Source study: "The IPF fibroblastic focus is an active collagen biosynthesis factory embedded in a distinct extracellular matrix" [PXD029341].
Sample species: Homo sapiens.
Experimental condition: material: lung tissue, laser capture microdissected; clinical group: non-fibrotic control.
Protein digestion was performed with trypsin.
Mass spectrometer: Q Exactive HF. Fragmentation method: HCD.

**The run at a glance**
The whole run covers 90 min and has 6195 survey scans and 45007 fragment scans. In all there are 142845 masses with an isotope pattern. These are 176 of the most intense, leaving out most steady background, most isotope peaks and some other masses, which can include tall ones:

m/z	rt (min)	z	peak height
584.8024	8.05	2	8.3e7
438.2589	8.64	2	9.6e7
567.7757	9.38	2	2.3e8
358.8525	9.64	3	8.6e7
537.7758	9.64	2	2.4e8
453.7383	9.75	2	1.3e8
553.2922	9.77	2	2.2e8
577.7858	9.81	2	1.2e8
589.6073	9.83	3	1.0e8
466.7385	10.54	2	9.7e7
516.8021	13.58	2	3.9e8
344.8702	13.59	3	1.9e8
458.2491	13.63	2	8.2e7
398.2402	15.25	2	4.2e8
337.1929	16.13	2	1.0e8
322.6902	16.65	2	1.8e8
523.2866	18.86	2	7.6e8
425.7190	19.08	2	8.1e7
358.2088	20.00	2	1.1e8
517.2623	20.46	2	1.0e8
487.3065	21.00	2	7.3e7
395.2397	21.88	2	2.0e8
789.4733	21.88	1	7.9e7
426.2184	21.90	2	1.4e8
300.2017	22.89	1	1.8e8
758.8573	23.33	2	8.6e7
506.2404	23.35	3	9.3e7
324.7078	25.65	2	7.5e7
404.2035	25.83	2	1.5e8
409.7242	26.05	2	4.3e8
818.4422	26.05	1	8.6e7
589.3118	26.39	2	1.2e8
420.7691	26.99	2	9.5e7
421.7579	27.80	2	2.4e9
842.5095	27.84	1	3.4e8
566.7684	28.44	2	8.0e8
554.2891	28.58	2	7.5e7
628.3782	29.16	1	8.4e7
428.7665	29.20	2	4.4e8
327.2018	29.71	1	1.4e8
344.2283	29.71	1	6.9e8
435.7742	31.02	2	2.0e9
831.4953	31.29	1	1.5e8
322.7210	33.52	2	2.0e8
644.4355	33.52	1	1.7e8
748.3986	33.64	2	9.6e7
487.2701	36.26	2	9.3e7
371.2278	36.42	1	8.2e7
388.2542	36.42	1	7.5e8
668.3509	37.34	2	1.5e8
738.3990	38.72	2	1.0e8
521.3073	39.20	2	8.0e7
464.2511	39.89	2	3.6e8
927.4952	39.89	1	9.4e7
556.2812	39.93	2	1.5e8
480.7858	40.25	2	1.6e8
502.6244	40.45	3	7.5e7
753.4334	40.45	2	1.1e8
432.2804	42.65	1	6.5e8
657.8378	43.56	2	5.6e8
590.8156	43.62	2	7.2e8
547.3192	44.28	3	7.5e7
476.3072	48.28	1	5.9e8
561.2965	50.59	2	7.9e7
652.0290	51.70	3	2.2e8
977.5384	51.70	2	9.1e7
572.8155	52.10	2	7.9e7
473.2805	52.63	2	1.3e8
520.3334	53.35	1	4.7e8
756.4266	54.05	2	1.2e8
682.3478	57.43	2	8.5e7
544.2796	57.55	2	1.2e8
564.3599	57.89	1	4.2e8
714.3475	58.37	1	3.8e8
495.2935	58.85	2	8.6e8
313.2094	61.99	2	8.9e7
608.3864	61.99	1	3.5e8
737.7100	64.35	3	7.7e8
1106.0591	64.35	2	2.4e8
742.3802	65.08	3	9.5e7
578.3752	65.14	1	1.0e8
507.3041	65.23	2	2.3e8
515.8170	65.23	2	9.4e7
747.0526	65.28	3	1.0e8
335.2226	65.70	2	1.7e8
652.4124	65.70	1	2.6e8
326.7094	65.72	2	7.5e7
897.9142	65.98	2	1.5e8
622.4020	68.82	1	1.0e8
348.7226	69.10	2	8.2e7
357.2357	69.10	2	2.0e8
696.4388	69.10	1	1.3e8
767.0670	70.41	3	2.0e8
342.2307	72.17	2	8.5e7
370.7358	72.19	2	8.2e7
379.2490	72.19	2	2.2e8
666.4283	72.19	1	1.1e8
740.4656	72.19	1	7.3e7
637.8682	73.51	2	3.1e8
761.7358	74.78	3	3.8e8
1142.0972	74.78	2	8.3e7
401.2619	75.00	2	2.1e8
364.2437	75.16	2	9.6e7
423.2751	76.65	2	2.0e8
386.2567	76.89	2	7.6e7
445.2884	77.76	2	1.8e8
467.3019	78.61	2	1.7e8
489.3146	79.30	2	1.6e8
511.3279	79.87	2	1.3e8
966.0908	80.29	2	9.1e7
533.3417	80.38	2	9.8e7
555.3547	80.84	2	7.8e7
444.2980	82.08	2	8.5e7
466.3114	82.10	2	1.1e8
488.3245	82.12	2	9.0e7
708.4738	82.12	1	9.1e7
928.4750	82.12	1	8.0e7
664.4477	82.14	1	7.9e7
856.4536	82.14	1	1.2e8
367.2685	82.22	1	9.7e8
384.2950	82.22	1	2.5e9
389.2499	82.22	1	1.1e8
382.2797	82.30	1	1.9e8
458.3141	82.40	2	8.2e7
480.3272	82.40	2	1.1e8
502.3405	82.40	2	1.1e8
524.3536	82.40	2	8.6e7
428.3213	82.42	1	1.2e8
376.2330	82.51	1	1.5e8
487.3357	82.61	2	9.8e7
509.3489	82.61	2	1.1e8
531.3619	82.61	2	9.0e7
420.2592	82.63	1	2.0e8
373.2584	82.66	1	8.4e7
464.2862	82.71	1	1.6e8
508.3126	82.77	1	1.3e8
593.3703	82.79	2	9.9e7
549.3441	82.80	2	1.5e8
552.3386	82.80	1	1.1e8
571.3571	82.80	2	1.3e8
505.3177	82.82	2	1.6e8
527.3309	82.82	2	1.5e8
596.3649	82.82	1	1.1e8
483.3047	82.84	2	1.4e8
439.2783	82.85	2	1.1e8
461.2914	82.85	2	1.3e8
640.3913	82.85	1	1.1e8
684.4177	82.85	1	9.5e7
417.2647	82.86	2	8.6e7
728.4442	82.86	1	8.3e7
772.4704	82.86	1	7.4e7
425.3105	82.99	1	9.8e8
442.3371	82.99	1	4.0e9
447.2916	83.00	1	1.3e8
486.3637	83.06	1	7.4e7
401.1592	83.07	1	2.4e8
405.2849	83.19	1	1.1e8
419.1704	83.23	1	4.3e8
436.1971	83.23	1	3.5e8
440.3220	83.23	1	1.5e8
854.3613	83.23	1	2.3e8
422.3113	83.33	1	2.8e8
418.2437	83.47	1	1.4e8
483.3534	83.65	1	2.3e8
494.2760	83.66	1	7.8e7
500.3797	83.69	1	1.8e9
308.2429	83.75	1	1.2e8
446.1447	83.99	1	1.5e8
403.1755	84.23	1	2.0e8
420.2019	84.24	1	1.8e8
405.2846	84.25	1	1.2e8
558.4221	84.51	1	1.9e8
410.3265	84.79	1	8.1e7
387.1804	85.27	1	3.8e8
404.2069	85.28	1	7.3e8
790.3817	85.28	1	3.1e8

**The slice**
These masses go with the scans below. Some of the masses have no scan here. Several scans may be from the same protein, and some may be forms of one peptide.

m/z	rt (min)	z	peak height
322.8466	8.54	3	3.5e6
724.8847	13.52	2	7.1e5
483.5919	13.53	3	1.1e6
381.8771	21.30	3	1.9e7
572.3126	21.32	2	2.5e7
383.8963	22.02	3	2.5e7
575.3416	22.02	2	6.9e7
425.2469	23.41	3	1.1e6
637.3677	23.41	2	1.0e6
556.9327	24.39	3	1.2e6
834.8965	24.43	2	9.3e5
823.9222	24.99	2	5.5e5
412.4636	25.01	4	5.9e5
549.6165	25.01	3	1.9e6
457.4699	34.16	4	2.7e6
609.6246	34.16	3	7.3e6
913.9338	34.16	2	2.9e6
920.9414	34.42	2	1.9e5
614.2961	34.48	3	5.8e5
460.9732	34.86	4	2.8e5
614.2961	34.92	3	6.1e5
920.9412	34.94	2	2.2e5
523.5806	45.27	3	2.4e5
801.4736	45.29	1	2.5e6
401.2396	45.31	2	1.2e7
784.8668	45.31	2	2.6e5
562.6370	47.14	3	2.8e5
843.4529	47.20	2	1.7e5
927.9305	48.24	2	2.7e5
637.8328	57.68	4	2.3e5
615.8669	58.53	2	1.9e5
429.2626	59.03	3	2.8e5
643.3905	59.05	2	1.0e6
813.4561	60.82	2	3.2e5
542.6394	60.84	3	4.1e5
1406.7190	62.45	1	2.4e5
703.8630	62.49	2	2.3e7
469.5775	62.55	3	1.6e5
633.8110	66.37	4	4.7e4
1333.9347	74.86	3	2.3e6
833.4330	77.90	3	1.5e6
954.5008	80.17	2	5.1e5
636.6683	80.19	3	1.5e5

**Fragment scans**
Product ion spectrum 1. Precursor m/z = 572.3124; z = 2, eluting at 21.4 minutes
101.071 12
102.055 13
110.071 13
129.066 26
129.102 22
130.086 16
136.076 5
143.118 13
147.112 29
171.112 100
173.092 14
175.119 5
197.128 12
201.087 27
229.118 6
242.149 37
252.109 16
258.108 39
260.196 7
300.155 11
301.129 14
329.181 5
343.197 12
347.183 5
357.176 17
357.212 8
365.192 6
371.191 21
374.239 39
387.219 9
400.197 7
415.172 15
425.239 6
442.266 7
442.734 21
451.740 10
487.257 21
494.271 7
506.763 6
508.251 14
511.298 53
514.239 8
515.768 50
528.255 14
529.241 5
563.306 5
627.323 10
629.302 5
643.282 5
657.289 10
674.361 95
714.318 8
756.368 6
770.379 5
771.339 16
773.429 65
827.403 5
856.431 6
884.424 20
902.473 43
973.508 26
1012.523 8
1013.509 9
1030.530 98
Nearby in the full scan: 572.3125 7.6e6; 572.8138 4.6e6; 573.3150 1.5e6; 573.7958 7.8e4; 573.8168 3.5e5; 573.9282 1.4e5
Rank 1: IGAEVYHNLK 0.99
Fragment annotation:
mz,ion
147.112,y1
260.196,y2
374.239,y3
511.298,y4
674.361,y5
773.429,y6
387.219,y6^2
902.473,y7
451.740,y7^2
973.508,y8
487.257,y8^2
1030.530,y9
515.768,y9^2
171.112,b2
242.149,b3
371.191,b4
770.379,b7
884.424,b8
129.102,y1-H2O
130.086,y1-NH3
357.212,y3-NH3
494.271,y4-NH3
442.734,y7-H2O^2
1012.523,y9-H2O
1013.509,y9-NH3
506.763,y9-H2O^2
143.118,a2
343.197,a4
856.431,a8
563.306,p-H2O^2
101.071,internal GA-CO
129.066,internal GA
173.092,internal AE-CO
201.087,internal AE
229.118,internal EV
252.109,internal HN
258.108,internal GAE
300.155,internal AEV
301.129,internal YH
357.176,internal GAEV
365.192,internal HNL
400.197,internal VYH
415.172,internal YHN
514.239,internal VYHN
528.255,internal YHNL
529.241,internal EVYH
102.055,imm(E)
110.071,imm(H)
136.076,imm(Y)

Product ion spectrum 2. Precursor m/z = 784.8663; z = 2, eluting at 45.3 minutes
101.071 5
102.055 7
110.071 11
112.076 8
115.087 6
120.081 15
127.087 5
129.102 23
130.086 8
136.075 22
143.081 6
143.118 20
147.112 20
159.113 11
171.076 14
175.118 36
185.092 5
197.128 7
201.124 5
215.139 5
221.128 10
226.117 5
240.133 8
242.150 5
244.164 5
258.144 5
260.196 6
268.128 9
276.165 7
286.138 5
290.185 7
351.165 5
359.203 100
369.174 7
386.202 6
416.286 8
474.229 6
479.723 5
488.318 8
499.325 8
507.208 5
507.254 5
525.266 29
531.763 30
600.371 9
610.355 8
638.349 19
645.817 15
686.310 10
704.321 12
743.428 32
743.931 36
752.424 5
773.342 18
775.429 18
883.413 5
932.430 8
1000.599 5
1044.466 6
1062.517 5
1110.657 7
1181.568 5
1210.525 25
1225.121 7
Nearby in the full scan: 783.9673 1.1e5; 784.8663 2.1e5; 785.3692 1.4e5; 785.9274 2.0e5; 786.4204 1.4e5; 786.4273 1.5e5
Rank 1: YDLDFK[Methyl]SPDDPSR 0.90
Fragment annotation:
mz,ion
175.118,y1
359.203,y3
474.229,y4
686.310,y6
773.342,y7
1062.517,y9
531.763,y9^2
645.817,y11^2
507.208,b4
883.413,b7
1210.525,b10
120.081,imm(F)
136.075,imm(Y)

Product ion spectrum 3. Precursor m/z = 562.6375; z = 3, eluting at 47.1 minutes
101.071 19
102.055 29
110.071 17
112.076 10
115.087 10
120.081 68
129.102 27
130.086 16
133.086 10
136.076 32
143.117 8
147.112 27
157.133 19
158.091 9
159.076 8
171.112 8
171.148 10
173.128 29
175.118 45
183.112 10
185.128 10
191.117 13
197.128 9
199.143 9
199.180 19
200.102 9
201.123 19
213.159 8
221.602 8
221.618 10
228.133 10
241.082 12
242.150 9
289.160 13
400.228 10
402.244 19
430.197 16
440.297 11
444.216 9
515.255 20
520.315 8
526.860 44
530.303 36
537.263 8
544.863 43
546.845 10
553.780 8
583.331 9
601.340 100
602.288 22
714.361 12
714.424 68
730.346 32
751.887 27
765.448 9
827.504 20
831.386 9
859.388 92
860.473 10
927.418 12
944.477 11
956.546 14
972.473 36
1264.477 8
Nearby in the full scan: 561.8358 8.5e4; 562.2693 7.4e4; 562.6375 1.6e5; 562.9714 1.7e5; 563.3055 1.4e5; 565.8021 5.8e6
Rank 1: SRAEASQELLAQLNR 0.99
Fragment annotation:
mz,ion
175.118,y1
289.160,y2
402.244,y3
530.303,y4
601.340,y5
714.424,y6
827.504,y7
956.546,y8
158.091,b3^2
444.216,b4
515.255,b5
602.288,b6
730.346,b7
859.388,b8
430.197,b8^2
972.473,b9
944.477,a9
157.133,internal LA-CO
159.076,internal AS
185.128,internal LA
200.102,internal AQ
228.133,internal LN
242.150,internal QL
101.071,imm(Q)
102.055,imm(E)

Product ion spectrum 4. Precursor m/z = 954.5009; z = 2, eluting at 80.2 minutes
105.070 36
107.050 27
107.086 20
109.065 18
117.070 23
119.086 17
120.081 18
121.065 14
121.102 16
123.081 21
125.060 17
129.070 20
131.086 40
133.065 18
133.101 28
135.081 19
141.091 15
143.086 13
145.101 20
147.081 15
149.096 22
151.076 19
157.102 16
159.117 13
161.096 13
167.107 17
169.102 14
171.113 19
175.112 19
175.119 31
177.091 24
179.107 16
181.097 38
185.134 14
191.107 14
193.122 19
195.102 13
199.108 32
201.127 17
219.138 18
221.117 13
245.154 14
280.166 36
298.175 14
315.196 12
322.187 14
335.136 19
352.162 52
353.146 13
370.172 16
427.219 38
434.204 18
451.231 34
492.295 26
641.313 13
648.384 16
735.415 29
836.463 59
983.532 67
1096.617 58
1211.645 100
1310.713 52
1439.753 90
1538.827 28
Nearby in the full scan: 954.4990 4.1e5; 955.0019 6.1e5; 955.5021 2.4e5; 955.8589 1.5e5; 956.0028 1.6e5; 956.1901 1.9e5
Rank 1: GNPTVEVDLFTSK[Formyl]GLFR 0.90
Fragment annotation:
mz,ion
175.119,y1
322.187,y2
492.295,y4
648.384,y5
735.415,y6
836.463,y7
983.532,y8
1096.617,y9
1211.645,y10
1310.713,y11
1439.753,y12
1538.827,y13
370.172,b4
352.162,b4-H2O
353.146,b4-NH3
451.231,b5-H2O
171.113,internal GL
181.097,internal PT-H2O
199.108,internal PT
280.166,internal PTV-H2O
298.175,internal PTV
427.219,internal PTVE
641.313,internal PTVEVD
120.081,imm(F)

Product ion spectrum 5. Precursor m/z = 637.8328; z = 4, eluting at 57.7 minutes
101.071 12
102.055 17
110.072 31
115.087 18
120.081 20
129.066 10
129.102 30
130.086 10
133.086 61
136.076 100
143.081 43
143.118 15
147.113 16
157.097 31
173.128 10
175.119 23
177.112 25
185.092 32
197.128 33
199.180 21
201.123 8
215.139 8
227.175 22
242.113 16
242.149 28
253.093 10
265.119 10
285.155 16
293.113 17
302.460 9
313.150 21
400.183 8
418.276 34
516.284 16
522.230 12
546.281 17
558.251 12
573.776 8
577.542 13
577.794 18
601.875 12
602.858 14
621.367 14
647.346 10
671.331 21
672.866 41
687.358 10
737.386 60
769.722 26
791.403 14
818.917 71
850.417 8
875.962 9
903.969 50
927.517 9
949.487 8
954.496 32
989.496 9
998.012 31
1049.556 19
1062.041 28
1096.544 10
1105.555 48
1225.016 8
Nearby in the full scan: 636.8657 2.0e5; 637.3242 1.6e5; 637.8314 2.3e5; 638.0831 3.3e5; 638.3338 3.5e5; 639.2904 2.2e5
Rank 1: AAVPSGASTGIYEALELRDNDK[Methyl]TR 0.85
Fragment annotation:
mz,ion
175.119,y1
418.276,y3
647.346,y5
516.284,y8^2
672.866,y11^2
737.386,y12^2
818.917,y13^2
546.281,y13^3
903.969,y15^2
954.496,y16^2
998.012,y17^2
1062.041,y19^2
1105.555,y20^2
769.722,y21^3
577.542,y21^4
143.081,b2
242.149,b3
989.496,y17-NH3^2
1096.544,y20-H2O^2
115.087,a2
101.071,internal GA-CO
129.066,internal GA
157.097,internal PS-CO
185.092,internal PS
197.128,internal VP
242.113,internal PSG
265.119,internal YE-CO
293.113,internal YE
313.150,internal PSGA
400.183,internal PSGAS
102.055,imm(E)
136.076,imm(Y)
577.794,y21^4 M+1

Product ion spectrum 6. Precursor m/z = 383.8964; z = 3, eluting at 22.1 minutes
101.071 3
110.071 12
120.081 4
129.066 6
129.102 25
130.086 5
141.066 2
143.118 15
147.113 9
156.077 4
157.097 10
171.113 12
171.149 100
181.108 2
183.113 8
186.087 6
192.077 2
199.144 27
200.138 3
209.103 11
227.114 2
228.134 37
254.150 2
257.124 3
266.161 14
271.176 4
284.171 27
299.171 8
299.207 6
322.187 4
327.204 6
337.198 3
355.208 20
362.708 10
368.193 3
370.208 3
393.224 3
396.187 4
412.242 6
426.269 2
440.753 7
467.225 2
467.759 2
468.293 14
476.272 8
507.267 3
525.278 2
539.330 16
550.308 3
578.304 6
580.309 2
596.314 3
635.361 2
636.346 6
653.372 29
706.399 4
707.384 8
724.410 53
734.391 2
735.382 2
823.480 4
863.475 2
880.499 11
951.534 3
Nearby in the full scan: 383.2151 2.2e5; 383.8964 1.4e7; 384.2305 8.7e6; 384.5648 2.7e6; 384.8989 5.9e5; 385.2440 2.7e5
Rank 1: VVAGVANALAHK 0.99
Fragment annotation:
mz,ion
147.113,y1
284.171,y2
355.208,y3
468.293,y4
539.330,y5
653.372,y6
724.410,y7
362.708,y7^2
823.480,y8
412.242,y8^2
880.499,y9
440.753,y9^2
951.534,y10
476.272,y10^2
199.144,b2
327.204,b4
426.269,b5
129.102,y1-H2O
130.086,y1-NH3
266.161,y2-H2O
337.198,y3-H2O
636.346,y6-NH3
707.384,y7-NH3
863.475,y9-NH3
467.759,y10-NH3^2
171.149,a2
299.207,a4
101.071,internal AG-CO
129.066,internal AG
143.118,internal VA-CO
157.097,internal GV
171.113,internal VA
181.108,internal AH-CO
186.087,internal AN
209.103,internal AH
228.134,internal VAG
257.124,internal ANA
299.171,internal NAL
322.187,internal LAH
370.208,internal ANAL
393.224,internal ALAH
110.071,imm(H)

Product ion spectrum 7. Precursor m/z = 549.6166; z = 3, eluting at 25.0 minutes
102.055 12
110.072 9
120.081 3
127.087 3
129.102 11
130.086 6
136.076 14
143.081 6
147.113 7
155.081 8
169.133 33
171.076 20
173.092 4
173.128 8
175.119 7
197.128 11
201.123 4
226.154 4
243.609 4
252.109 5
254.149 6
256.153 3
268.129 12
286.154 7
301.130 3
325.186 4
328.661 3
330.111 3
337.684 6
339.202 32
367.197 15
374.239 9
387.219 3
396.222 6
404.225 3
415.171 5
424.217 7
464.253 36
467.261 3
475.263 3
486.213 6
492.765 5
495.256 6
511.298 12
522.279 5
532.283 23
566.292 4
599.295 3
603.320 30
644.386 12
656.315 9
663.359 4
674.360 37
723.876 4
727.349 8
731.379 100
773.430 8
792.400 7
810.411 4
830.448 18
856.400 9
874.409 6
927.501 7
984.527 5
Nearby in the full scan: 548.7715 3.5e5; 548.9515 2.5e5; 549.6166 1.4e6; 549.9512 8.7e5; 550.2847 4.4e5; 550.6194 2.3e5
Against scan 1, the neutral mass is about 503.22 Da heavier. Shared peaks include scan 1's y1, y3, y4, y5, y6 and y6^2. Moved by the same mass: that scan's b4 to 874.409 (b8 here).
Rank 1: EAM[Oxidation]RIGAEVYHNLK 0.90
Fragment annotation:
mz,ion
147.113,y1
374.239,y3
511.298,y4
256.153,y4^2
674.360,y5
337.684,y5^2
773.430,y6
387.219,y6^2
723.876,y12^2
874.409,b8
129.102,y1-H2O
130.086,y1-NH3
330.111,b3-H2O
486.213,b4-H2O
243.609,b4-H2O^2
599.295,b5-H2O
656.315,b6-H2O
328.661,b6-H2O^2
727.349,b7-H2O
810.411,b8-CH4SO
856.400,b8-H2O
102.055,a1
173.092,a2
415.171,internal YHN
110.072,imm(H)
136.076,imm(Y)

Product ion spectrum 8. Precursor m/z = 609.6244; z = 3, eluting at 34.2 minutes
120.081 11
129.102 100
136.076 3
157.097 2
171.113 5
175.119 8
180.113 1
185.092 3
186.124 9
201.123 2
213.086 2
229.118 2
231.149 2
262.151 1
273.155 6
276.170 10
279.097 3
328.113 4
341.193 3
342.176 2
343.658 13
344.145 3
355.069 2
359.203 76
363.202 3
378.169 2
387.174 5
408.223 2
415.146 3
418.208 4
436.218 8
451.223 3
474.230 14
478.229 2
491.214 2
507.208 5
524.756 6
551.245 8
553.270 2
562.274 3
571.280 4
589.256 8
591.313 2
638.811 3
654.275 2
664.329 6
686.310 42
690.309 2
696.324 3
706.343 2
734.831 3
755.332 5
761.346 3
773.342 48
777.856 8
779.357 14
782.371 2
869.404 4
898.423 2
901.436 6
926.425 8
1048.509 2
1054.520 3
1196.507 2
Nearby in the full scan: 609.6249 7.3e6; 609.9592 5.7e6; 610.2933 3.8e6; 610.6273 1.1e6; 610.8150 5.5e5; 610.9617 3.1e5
Relative to scan 2, the neutral mass is about 258.13 Da heavier. Recurring here: scan 2's y1, y3, y4, y6 and y7.
Rank 1: SGKYDLDFKSPDDPSR 0.99
Fragment annotation:
mz,ion
175.119,y1
262.151,y2
359.203,y3
474.230,y4
589.256,y5
686.310,y6
343.658,y6^2
773.342,y7
387.174,y7^2
901.436,y8
451.223,y8^2
1048.509,y9
524.756,y9^2
638.811,y11^2
696.324,y12^2
777.856,y13^2
273.155,b3
436.218,b4
551.245,b5
664.329,b6
779.357,b7
926.425,b8
1054.520,b9
571.280,b10^2
734.831,b13^2
341.193,y3-H2O
342.176,y3-NH3
755.332,y7-H2O
378.169,y7-H2O^2
418.208,b4-H2O
761.346,b7-H2O
562.274,b10-H2O^2
408.223,a4
898.423,a8
157.097,internal SP-CO
185.092,internal SP
186.124,internal GK
201.123,internal DL-CO
213.086,internal PD
229.118,internal DL
276.170,internal FK
279.097,internal YD
328.113,internal PDD
344.145,internal DLD
363.202,internal FKS
415.146,internal SPDD
478.229,internal DFKS
491.214,internal DLDF
507.208,internal YDLD
120.081,imm(F)
136.076,imm(Y)

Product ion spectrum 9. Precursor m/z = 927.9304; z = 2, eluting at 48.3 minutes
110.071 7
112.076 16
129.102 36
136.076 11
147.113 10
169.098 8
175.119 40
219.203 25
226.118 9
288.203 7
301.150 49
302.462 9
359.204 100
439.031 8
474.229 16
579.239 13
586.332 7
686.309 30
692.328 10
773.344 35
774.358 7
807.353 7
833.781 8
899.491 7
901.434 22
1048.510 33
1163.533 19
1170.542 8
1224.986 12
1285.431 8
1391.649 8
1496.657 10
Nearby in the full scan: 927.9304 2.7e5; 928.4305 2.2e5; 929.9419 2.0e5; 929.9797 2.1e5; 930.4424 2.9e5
Compared with scan 8, this peptide measures about 27.99 Da heavier. Shared peaks include that scan's y1, y3, y4, y6, y7, y8 and y9. Moved by the same mass: that scan's b3 to 301.150, b5 to 579.239, b6 to 692.328, b7 to 807.353.
Rank 1: SGK[Formyl]YDLDFKSPDDPSR 0.70; or [Formyl]-SGKYDLDFKSPDDPSR 0.20
Positional isomers that this scan does not fully resolve.
Fragment annotation for the leading candidate:
mz,ion
175.119,y1
359.204,y3
474.229,y4
686.309,y6
773.344,y7
901.434,y8
1048.510,y9
1163.533,y10
1391.649,y12
301.150,b3
579.239,b5
692.328,b6
807.353,b7
1496.657,b13
136.076,imm(Y)

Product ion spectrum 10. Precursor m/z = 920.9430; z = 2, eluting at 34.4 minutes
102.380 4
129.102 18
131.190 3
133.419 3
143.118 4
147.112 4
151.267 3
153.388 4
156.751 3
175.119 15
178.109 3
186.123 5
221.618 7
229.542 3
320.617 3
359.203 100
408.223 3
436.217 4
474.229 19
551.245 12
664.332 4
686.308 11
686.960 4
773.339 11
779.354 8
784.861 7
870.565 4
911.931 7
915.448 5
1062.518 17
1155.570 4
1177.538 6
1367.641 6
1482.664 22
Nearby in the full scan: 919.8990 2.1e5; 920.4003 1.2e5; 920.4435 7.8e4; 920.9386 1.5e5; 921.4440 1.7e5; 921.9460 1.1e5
Relative to scan 8, this peptide measures about 14.02 Da heavier. The peaks in common include that scan's b5, b6, b7, y1, y3, y4, y6 and y7. Shifted by that mass, divided by the ion's charge: that scan's y8 to 915.448, y9 to 1062.518, y13^2 to 784.861.
Rank 1: SGKYDLDFK[Methyl]SPDDPSR 0.90
Fragment annotation:
mz,ion
175.119,y1
359.203,y3
474.229,y4
686.308,y6
773.339,y7
915.448,y8
1062.518,y9
1177.538,y10
784.861,y13^2
436.217,b4
551.245,b5
664.332,b6
779.354,b7
1155.570,b10
1367.641,b12
1482.664,b13
408.223,a4
911.931,p-H2O^2
186.123,internal GK

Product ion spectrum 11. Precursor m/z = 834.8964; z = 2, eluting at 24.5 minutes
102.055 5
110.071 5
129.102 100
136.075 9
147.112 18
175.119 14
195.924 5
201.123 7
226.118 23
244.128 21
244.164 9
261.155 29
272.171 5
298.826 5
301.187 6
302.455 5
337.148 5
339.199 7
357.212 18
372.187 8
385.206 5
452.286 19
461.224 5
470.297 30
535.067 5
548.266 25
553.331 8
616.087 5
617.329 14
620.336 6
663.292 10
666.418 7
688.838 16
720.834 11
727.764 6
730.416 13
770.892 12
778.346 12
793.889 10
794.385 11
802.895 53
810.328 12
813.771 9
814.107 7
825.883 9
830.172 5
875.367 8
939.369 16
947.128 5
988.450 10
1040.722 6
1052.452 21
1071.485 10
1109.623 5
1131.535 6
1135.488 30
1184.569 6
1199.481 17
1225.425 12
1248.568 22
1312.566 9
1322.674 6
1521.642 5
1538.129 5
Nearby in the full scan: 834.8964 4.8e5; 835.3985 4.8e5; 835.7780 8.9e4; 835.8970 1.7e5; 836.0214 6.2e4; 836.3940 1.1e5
Rank 1: IDKLM[Oxidation]IEM[Oxidation]DGTENK 0.99
Fragment annotation:
mz,ion
147.112,y1
261.155,y2
548.266,y5
663.292,y6
810.328,y7
939.369,y8
1052.452,y9
1199.481,y10
1312.566,y11
720.834,y12^2
778.346,y13^2
357.212,b3
470.297,b4
617.329,b5
730.416,b6
129.102,y1-H2O
244.128,y2-NH3
372.187,y3-H2O
875.367,y8-CH4SO
988.450,y9-CH4SO
1135.488,y10-CH4SO
1248.568,y11-CH4SO
688.838,y12-CH4SO^2
339.199,b3-H2O
452.286,b4-H2O
553.331,b5-CH4SO
666.418,b6-CH4SO
201.123,a2
802.895,p-CH4SO^2
825.883,p-H2O^2
102.055,imm(E)

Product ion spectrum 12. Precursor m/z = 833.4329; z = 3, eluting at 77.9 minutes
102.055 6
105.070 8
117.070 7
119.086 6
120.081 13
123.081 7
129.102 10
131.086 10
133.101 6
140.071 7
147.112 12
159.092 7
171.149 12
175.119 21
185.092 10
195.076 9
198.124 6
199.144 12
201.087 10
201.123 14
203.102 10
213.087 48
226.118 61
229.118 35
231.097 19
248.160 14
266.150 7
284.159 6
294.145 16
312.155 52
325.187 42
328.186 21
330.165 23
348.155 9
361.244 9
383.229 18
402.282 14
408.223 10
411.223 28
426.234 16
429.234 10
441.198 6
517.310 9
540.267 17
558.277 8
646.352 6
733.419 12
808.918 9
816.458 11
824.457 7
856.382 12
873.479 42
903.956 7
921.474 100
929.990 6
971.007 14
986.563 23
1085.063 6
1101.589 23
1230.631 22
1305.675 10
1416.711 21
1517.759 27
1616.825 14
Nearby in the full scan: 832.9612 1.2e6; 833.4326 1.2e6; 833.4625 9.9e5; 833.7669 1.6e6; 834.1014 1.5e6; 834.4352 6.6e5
Rank 1: ETVVEVPQVTWEDIGGLEDVKR 0.99
Fragment annotation:
mz,ion
175.119,y1
402.282,y3
517.310,y4
646.352,y5
816.458,y7
873.479,y8
986.563,y9
1101.589,y10
1230.631,y11
1416.711,y12
1517.759,y13
1616.825,y14
808.918,y14^2
921.474,y16^2
971.007,y17^2
1085.063,y19^2
231.097,b2
330.165,b3
429.234,b4
558.277,b5
213.087,b2-H2O
312.155,b3-H2O
411.223,b4-H2O
540.267,b5-H2O
102.055,a1
203.102,a2
171.149,internal VV-CO
198.124,internal PQ-CO
199.144,internal VV
201.123,internal TV
226.118,internal PQ
229.118,internal VE
325.187,internal VPQ
328.186,internal VVE
426.234,internal PQVT
159.092,imm(W)

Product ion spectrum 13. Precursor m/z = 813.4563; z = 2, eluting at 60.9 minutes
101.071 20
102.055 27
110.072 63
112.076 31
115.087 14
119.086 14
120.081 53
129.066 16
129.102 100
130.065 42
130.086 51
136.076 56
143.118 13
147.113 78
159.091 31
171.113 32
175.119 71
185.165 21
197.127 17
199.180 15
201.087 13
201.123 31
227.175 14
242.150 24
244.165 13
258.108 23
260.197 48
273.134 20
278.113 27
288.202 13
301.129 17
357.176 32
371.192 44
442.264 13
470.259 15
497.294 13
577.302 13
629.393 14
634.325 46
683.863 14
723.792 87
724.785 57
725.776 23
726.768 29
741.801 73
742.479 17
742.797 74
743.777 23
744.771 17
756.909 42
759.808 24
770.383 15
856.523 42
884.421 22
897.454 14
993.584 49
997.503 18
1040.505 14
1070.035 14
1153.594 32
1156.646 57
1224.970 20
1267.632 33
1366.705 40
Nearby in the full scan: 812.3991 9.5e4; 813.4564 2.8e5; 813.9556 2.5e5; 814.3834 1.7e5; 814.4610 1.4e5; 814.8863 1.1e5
Against scan 1, this peptide measures about 482.29 Da heavier. Recurring here: scan 1's b2, b3, b4, b7, b8, y1 and y2. Moved by the same mass, divided by the ion's charge: scan 1's y3 to 856.523 (y7 here), y4 to 993.584 (y8 here), y5 to 1156.646 (y9 here), y9^2 to 756.909 (y13^2 here).
Rank 1: IGAEVYHNLK[Formyl]NVIK 0.90
Fragment annotation:
mz,ion
147.113,y1
260.197,y2
629.393,y5
742.479,y6
856.523,y7
993.584,y8
497.294,y8^2
1156.646,y9
756.909,y13^2
171.113,b2
242.150,b3
371.192,b4
470.259,b5
770.383,b7
884.421,b8
997.503,b9
1153.594,b10
577.302,b10^2
1267.632,b11
634.325,b11^2
1366.705,b12
683.863,b12^2
129.102,y1-H2O
130.086,y1-NH3
143.118,a2
442.264,a5
101.071,internal GA-CO
129.066,internal GA
201.087,internal AE
258.108,internal GAE
273.134,internal YH-CO
301.129,internal YH
357.176,internal GAEV
102.055,imm(E)
110.072,imm(H)
136.076,imm(Y)

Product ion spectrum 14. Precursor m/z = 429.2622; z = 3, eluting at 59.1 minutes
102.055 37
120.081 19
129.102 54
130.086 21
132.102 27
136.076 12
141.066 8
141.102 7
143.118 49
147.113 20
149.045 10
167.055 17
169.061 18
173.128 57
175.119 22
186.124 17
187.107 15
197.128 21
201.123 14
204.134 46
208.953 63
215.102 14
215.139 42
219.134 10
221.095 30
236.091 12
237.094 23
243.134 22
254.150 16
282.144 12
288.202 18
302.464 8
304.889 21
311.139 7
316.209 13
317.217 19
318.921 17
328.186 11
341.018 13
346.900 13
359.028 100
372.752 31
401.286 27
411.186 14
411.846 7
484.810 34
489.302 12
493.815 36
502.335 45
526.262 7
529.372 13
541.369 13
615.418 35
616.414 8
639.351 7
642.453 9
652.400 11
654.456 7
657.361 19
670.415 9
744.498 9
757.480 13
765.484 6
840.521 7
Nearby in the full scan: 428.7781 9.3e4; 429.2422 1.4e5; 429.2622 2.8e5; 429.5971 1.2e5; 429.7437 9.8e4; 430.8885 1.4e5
Rank 1: EGLELLK[Methyl]TAIGK 0.90
Fragment annotation:
mz,ion
147.113,y1
204.134,y2
317.217,y3
489.302,y5
316.209,y6^2
744.498,y7
372.752,y7^2
493.815,y9^2
129.102,y1-H2O
130.086,y1-NH3
186.124,y2-H2O
187.107,y2-NH3
484.810,y9-H2O^2
169.061,b2-H2O
282.144,b3-H2O
411.186,b4-H2O
102.055,a1

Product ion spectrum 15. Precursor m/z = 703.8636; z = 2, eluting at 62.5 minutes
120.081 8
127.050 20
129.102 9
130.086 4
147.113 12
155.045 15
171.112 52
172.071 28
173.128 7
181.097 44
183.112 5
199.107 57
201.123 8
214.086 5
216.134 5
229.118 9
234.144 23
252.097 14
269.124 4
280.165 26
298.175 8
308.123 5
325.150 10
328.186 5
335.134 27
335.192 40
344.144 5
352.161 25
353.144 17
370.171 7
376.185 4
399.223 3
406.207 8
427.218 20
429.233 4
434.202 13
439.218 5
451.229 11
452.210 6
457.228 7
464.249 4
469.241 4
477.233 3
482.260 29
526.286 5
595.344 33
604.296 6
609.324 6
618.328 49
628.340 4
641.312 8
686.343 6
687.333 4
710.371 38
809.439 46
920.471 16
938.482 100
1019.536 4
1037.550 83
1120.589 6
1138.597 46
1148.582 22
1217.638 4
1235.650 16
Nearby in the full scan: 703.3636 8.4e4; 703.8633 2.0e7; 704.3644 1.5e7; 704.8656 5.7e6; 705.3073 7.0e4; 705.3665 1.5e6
Compared with scan 4, this peptide measures about 501.27 Da lighter. Recurring here: scan 4's b4. Moved by the same mass: that scan's y5 to 147.113 (y1 here), y6 to 234.144 (y2 here), y7 to 335.192 (y3 here), y8 to 482.260 (y4 here), y9 to 595.344 (y5 here).
Rank 1: GNPTVEVDLFTSK 0.99
Fragment annotation:
mz,ion
147.113,y1
234.144,y2
335.192,y3
482.260,y4
595.344,y5
710.371,y6
809.439,y7
938.482,y8
1037.550,y9
1138.597,y10
1235.650,y11
618.328,y11^2
172.071,b2
269.124,b3
370.171,b4
469.241,b5
129.102,y1-H2O
130.086,y1-NH3
216.134,y2-H2O
464.249,y4-H2O
920.471,y8-H2O
1019.536,y9-H2O
1120.589,y10-H2O
1217.638,y11-H2O
609.324,y11-H2O^2
155.045,b2-NH3
252.097,b3-NH3
352.161,b4-H2O
353.144,b4-NH3
451.229,b5-H2O
452.210,b5-NH3
171.112,internal PT-CO
173.128,internal TV-CO
181.097,internal PT-H2O
183.112,internal TV-H2O
199.107,internal PT
201.123,internal TV
229.118,internal VE
280.165,internal PTV-H2O
298.175,internal PTV
328.186,internal VEV
344.144,internal EVD
376.185,internal DLF
427.218,internal PTVE
429.233,internal TVEV
457.228,internal EVDL
477.233,internal DLFT
526.286,internal PTVEV
641.312,internal PTVEVD
120.081,imm(F)

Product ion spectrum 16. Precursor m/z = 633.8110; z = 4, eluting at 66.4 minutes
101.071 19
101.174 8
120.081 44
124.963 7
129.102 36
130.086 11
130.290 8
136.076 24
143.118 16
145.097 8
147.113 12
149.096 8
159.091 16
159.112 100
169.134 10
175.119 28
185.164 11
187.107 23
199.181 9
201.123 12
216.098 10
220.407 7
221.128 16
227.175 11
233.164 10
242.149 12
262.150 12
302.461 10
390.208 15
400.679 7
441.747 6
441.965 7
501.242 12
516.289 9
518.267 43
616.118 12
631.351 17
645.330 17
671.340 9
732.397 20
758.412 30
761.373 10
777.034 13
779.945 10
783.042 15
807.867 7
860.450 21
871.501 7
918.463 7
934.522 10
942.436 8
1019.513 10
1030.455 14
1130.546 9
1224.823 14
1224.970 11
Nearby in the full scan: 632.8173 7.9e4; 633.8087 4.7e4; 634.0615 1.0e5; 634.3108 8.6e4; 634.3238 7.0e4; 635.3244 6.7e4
Rank 1: SVSDNDIRKYEM[Oxidation]FAQTLQQSR 0.90
Fragment annotation:
mz,ion
175.119,y1
262.150,y2
390.208,y3
518.267,y4
631.351,y5
732.397,y6
860.450,y7
187.107,b2
501.242,y4-NH3
942.436,b16-H2O^2
159.112,a2
216.098,internal QS
242.149,internal LQ
101.071,imm(Q)
120.081,imm(F)
136.076,imm(Y)

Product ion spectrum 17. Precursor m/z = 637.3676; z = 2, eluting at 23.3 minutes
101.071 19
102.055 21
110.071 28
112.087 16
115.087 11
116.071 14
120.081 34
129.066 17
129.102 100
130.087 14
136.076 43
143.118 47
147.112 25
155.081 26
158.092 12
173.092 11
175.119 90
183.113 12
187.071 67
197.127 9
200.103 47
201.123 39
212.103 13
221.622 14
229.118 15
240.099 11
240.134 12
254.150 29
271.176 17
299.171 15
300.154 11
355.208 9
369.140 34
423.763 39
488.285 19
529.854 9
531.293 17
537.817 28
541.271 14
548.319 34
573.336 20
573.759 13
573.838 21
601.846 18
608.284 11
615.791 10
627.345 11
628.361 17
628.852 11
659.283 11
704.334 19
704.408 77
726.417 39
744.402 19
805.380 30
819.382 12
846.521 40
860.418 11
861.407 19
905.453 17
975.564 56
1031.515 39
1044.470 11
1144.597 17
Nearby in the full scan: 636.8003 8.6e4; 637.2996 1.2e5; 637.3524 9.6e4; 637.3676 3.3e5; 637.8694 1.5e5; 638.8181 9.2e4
Rank 1: AGAVEK[Methyl]GVPLYR 0.90
Fragment annotation:
mz,ion
175.119,y1
548.319,y4
704.408,y6
846.521,y7
423.763,y7^2
975.564,y8
488.285,y8^2
537.817,y9^2
573.336,y10^2
601.846,y11^2
129.066,b2
200.103,b3
299.171,b4
627.345,b7
726.417,b8
158.092,y1-NH3
531.293,y4-NH3
101.071,a2
271.176,a4
628.361,p-H2O^2
628.852,p-NH3^2
197.127,internal VP
201.123,internal VE-CO
229.118,internal VE
254.150,internal GVP
300.154,internal AVE
102.055,imm(E)
112.087,imm(R-NH3)
136.076,imm(Y)
573.838,y10^2 M+1

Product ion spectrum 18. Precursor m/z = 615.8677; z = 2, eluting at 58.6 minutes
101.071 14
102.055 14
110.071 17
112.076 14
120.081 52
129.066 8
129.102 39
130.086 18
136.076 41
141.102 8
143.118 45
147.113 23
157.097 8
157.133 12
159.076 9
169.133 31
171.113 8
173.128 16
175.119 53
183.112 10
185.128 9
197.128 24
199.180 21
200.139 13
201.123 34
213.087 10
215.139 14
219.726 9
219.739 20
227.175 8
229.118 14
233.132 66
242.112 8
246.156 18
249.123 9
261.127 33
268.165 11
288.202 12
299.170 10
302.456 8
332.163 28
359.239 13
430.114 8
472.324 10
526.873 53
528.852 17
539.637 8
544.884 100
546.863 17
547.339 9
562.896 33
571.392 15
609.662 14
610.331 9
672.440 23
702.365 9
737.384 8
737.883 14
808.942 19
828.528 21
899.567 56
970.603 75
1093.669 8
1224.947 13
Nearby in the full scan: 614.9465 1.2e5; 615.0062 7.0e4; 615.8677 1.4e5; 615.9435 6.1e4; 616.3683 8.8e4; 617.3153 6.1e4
Rank 1: M[Oxidation]LAAK[Formyl]TVLAIR 0.90
Fragment annotation:
mz,ion
175.119,y1
288.202,y2
359.239,y3
472.324,y4
571.392,y5
672.440,y6
828.528,y7
899.567,y8
970.603,y9
261.127,b2
332.163,b3
197.128,b2-CH4SO
268.165,b3-CH4SO
233.132,a2
299.170,internal AAK[Formyl]

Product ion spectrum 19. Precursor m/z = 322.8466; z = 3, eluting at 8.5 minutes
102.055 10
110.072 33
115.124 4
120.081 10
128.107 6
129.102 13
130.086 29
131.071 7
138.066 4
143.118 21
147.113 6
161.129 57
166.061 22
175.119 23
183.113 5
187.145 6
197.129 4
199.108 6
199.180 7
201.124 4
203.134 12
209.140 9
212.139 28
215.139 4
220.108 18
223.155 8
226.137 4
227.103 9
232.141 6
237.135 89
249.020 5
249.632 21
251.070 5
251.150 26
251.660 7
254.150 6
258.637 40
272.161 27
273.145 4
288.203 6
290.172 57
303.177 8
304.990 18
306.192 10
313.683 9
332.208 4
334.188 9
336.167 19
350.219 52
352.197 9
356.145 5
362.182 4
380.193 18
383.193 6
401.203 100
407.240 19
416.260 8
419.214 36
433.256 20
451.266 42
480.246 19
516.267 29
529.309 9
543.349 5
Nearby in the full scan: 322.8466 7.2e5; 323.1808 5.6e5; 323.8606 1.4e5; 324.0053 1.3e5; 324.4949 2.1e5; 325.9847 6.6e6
Rank 1: VHLTPEE[Methyl]K 0.75; or VHLTPEEK[Methyl] 0.15
Positional isomers that this scan does not fully resolve.
Fragment annotation for the leading candidate:
mz,ion
147.113,y1
290.172,y2
419.214,y3
516.267,y4
258.637,y4^2
237.135,b2
350.219,b3
451.266,b4
226.137,b4^2
129.102,y1-H2O
130.086,y1-NH3
272.161,y2-H2O
273.145,y2-NH3
401.203,y3-H2O
249.632,y4-H2O^2
332.208,b3-H2O
433.256,b4-H2O
209.140,a2
187.145,internal LT-CO
197.129,internal LT-H2O
199.108,internal TP
215.139,internal LT
223.155,internal HL-CO
227.103,internal PE
251.150,internal HL
334.188,internal HLT-H2O
352.197,internal HLT
102.055,imm(E)
110.072,imm(H)

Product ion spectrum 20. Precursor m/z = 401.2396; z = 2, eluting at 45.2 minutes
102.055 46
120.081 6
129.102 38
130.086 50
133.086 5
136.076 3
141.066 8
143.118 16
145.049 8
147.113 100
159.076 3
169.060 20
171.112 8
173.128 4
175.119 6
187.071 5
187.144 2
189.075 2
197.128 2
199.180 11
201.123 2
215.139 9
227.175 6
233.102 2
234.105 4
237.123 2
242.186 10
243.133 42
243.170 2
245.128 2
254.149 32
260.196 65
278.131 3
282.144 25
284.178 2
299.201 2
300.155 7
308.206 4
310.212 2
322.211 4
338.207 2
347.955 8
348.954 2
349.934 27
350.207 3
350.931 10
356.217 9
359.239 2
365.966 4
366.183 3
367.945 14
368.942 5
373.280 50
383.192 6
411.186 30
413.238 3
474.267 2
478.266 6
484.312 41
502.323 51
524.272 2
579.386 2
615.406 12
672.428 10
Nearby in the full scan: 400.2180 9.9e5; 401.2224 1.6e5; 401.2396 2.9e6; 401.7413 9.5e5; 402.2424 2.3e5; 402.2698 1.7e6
Rank 1: EGLELLK 0.98
Fragment annotation:
mz,ion
147.113,y1
260.196,y2
373.280,y3
502.323,y4
615.406,y5
308.206,y5^2
672.428,y6
187.071,b2
300.155,b3
129.102,y1-H2O
130.086,y1-NH3
242.186,y2-H2O
243.170,y2-NH3
484.312,y4-H2O
299.201,y5-H2O^2
169.060,b2-H2O
282.144,b3-H2O
411.186,b4-H2O
524.272,b5-H2O
102.055,a1
159.076,a2
143.118,internal GL-CO
171.112,internal GL
199.180,internal LL-CO
215.139,internal LE-CO
227.175,internal LL
243.133,internal LE
338.207,internal LEL-H2O
356.217,internal LEL
413.238,internal GLEL

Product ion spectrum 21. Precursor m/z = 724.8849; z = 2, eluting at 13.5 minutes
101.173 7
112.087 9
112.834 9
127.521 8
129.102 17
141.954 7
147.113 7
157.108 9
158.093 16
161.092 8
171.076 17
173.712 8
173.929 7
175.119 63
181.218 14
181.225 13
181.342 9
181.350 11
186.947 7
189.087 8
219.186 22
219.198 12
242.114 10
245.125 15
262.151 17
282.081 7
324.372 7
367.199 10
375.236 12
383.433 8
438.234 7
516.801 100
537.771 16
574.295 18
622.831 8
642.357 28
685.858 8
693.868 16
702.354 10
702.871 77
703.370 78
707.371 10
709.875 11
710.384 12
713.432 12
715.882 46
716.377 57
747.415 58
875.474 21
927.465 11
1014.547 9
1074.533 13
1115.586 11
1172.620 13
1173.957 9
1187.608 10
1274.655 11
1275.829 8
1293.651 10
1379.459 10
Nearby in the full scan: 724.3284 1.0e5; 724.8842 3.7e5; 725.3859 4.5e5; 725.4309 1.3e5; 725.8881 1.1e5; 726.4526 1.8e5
Rank 1: TSAGTRQPQFISR 0.99
Fragment annotation:
mz,ion
175.119,y1
262.151,y2
375.236,y3
747.415,y6
875.474,y7
189.087,b2
574.295,b6
702.354,b7
927.465,b9
1074.533,b10
537.771,b10^2
1187.608,b11
1274.655,b12
157.108,y1-H2O
158.093,y1-NH3
245.125,y2-NH3
1014.547,y8-NH3
1172.620,y10-NH3
171.076,b2-H2O
242.114,b3-H2O
161.092,a2
715.882,p-H2O^2
716.377,p-NH3^2
112.087,imm(R-NH3)

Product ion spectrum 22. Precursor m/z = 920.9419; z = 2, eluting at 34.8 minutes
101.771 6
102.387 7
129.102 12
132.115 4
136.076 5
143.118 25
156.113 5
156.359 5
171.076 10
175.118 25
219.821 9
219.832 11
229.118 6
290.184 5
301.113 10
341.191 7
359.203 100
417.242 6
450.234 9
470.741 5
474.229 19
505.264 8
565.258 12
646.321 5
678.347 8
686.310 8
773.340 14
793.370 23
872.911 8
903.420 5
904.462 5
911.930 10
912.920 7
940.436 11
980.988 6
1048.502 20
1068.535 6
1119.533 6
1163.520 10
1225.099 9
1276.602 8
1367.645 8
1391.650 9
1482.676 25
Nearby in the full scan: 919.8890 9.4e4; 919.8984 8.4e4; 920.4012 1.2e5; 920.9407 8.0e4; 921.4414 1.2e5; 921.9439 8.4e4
The same precursor as scan 10 and at about the same time. A modification may sit on another residue here, which would move the fragments between the two sites. Recurring here: that scan's b12, b13, y1, y3, y4, y6 and y7.
Rank 1: SGK[Methyl]YDLDFKSPDDPSR 0.85
Fragment annotation:
mz,ion
175.118,y1
359.203,y3
474.229,y4
686.310,y6
773.340,y7
1048.502,y9
1163.520,y10
1276.602,y11
1391.650,y12
450.234,b4
565.258,b5
678.347,b6
793.370,b7
940.436,b8
1068.535,b9
1367.645,b12
1482.676,b13
341.191,y3-H2O
911.930,p-H2O^2
229.118,internal DL
136.076,imm(Y)

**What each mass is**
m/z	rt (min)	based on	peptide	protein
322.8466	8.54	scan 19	VHLTPEE[Methyl]K (site uncertain)	HBB (or a close relative)
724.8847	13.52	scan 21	TSAGTRQPQFISR	VTN
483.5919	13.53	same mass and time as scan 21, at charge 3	TSAGTRQPQFISR	VTN
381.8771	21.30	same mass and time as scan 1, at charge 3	IGAEVYHNLK	ENO1
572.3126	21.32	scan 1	IGAEVYHNLK	ENO1
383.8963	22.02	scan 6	VVAGVANALAHK	HBB (or a close relative)
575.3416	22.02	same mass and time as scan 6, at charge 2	VVAGVANALAHK	HBB (or a close relative)
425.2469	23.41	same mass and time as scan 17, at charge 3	AGAVEK[Methyl]GVPLYR	ENO1
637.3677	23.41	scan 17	AGAVEK[Methyl]GVPLYR	ENO1
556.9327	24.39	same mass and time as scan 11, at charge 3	IDKLM[Oxidation]IEM[Oxidation]DGTENK	ENO1
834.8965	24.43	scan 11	IDKLM[Oxidation]IEM[Oxidation]DGTENK	ENO1
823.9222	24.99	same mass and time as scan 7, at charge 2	EAM[Oxidation]RIGAEVYHNLK	ENO1
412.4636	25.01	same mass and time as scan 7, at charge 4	EAM[Oxidation]RIGAEVYHNLK	ENO1
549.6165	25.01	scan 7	EAM[Oxidation]RIGAEVYHNLK	ENO1
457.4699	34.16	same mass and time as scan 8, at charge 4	SGKYDLDFKSPDDPSR	ENO1
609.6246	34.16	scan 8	SGKYDLDFKSPDDPSR	ENO1
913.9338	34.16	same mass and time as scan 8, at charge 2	SGKYDLDFKSPDDPSR	ENO1
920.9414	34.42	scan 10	SGKYDLDFK[Methyl]SPDDPSR	ENO1
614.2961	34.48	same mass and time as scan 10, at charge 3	SGKYDLDFK[Methyl]SPDDPSR	ENO1
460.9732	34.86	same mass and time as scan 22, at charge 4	SGK[Methyl]YDLDFKSPDDPSR	ENO1
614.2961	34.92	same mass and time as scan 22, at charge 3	SGK[Methyl]YDLDFKSPDDPSR	ENO1
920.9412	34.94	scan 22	SGK[Methyl]YDLDFKSPDDPSR	ENO1
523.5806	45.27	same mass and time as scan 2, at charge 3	YDLDFK[Methyl]SPDDPSR	ENO1
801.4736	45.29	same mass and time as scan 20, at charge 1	EGLELLK	ENO1 (or a close relative)
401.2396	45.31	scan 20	EGLELLK	ENO1 (or a close relative)
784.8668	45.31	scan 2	YDLDFK[Methyl]SPDDPSR	ENO1
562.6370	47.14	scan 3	SRAEASQELLAQLNR	UBA7
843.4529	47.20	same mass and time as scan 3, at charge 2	SRAEASQELLAQLNR	UBA7
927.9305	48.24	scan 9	SGK[Formyl]YDLDFKSPDDPSR (site uncertain)	ENO1
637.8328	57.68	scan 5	AAVPSGASTGIYEALELRDNDK[Methyl]TR	ENO1
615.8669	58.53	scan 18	M[Oxidation]LAAK[Formyl]TVLAIR	NOP58
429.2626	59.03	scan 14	EGLELLK[Methyl]TAIGK	ENO1
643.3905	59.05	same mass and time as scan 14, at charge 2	EGLELLK[Methyl]TAIGK	ENO1
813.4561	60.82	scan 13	IGAEVYHNLK[Formyl]NVIK	ENO1
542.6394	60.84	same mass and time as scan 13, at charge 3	IGAEVYHNLK[Formyl]NVIK	ENO1
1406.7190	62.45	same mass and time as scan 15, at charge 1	GNPTVEVDLFTSK	ENO1
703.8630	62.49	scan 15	GNPTVEVDLFTSK	ENO1
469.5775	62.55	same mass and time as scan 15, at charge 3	GNPTVEVDLFTSK	ENO1
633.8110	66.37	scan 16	SVSDNDIRKYEM[Oxidation]FAQTLQQSR	VCP
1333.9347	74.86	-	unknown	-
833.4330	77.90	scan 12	ETVVEVPQVTWEDIGGLEDVKR	VCP
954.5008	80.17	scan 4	GNPTVEVDLFTSK[Formyl]GLFR	ENO1
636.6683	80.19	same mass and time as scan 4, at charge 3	GNPTVEVDLFTSK[Formyl]GLFR	ENO1

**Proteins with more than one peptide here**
- Scans 1, 2, 4, 5, 7, 8, 9, 10, 11, 13, 14, 15, 17, 20 and 22: 12 peptides of Alpha-enolase (ENO1, P06733). These scans cover residues 16-56, 90-103, 121-132, 180-197, 222-233 and 254-269 of its 434 residues. 1 of the peptides could also come from a close relative.
- Scans 6 and 19: 2 peptides of Hemoglobin subunit beta (HBB, P68871). These scans cover residues 2-9 and 134-145 of its 147 residues. Each could also come from a close relative.
- Scans 12 and 16: 2 peptides of Transitional endoplasmic reticulum ATPase (VCP, P55072). These scans cover residues 466-487 and 746-766 of its 806 residues.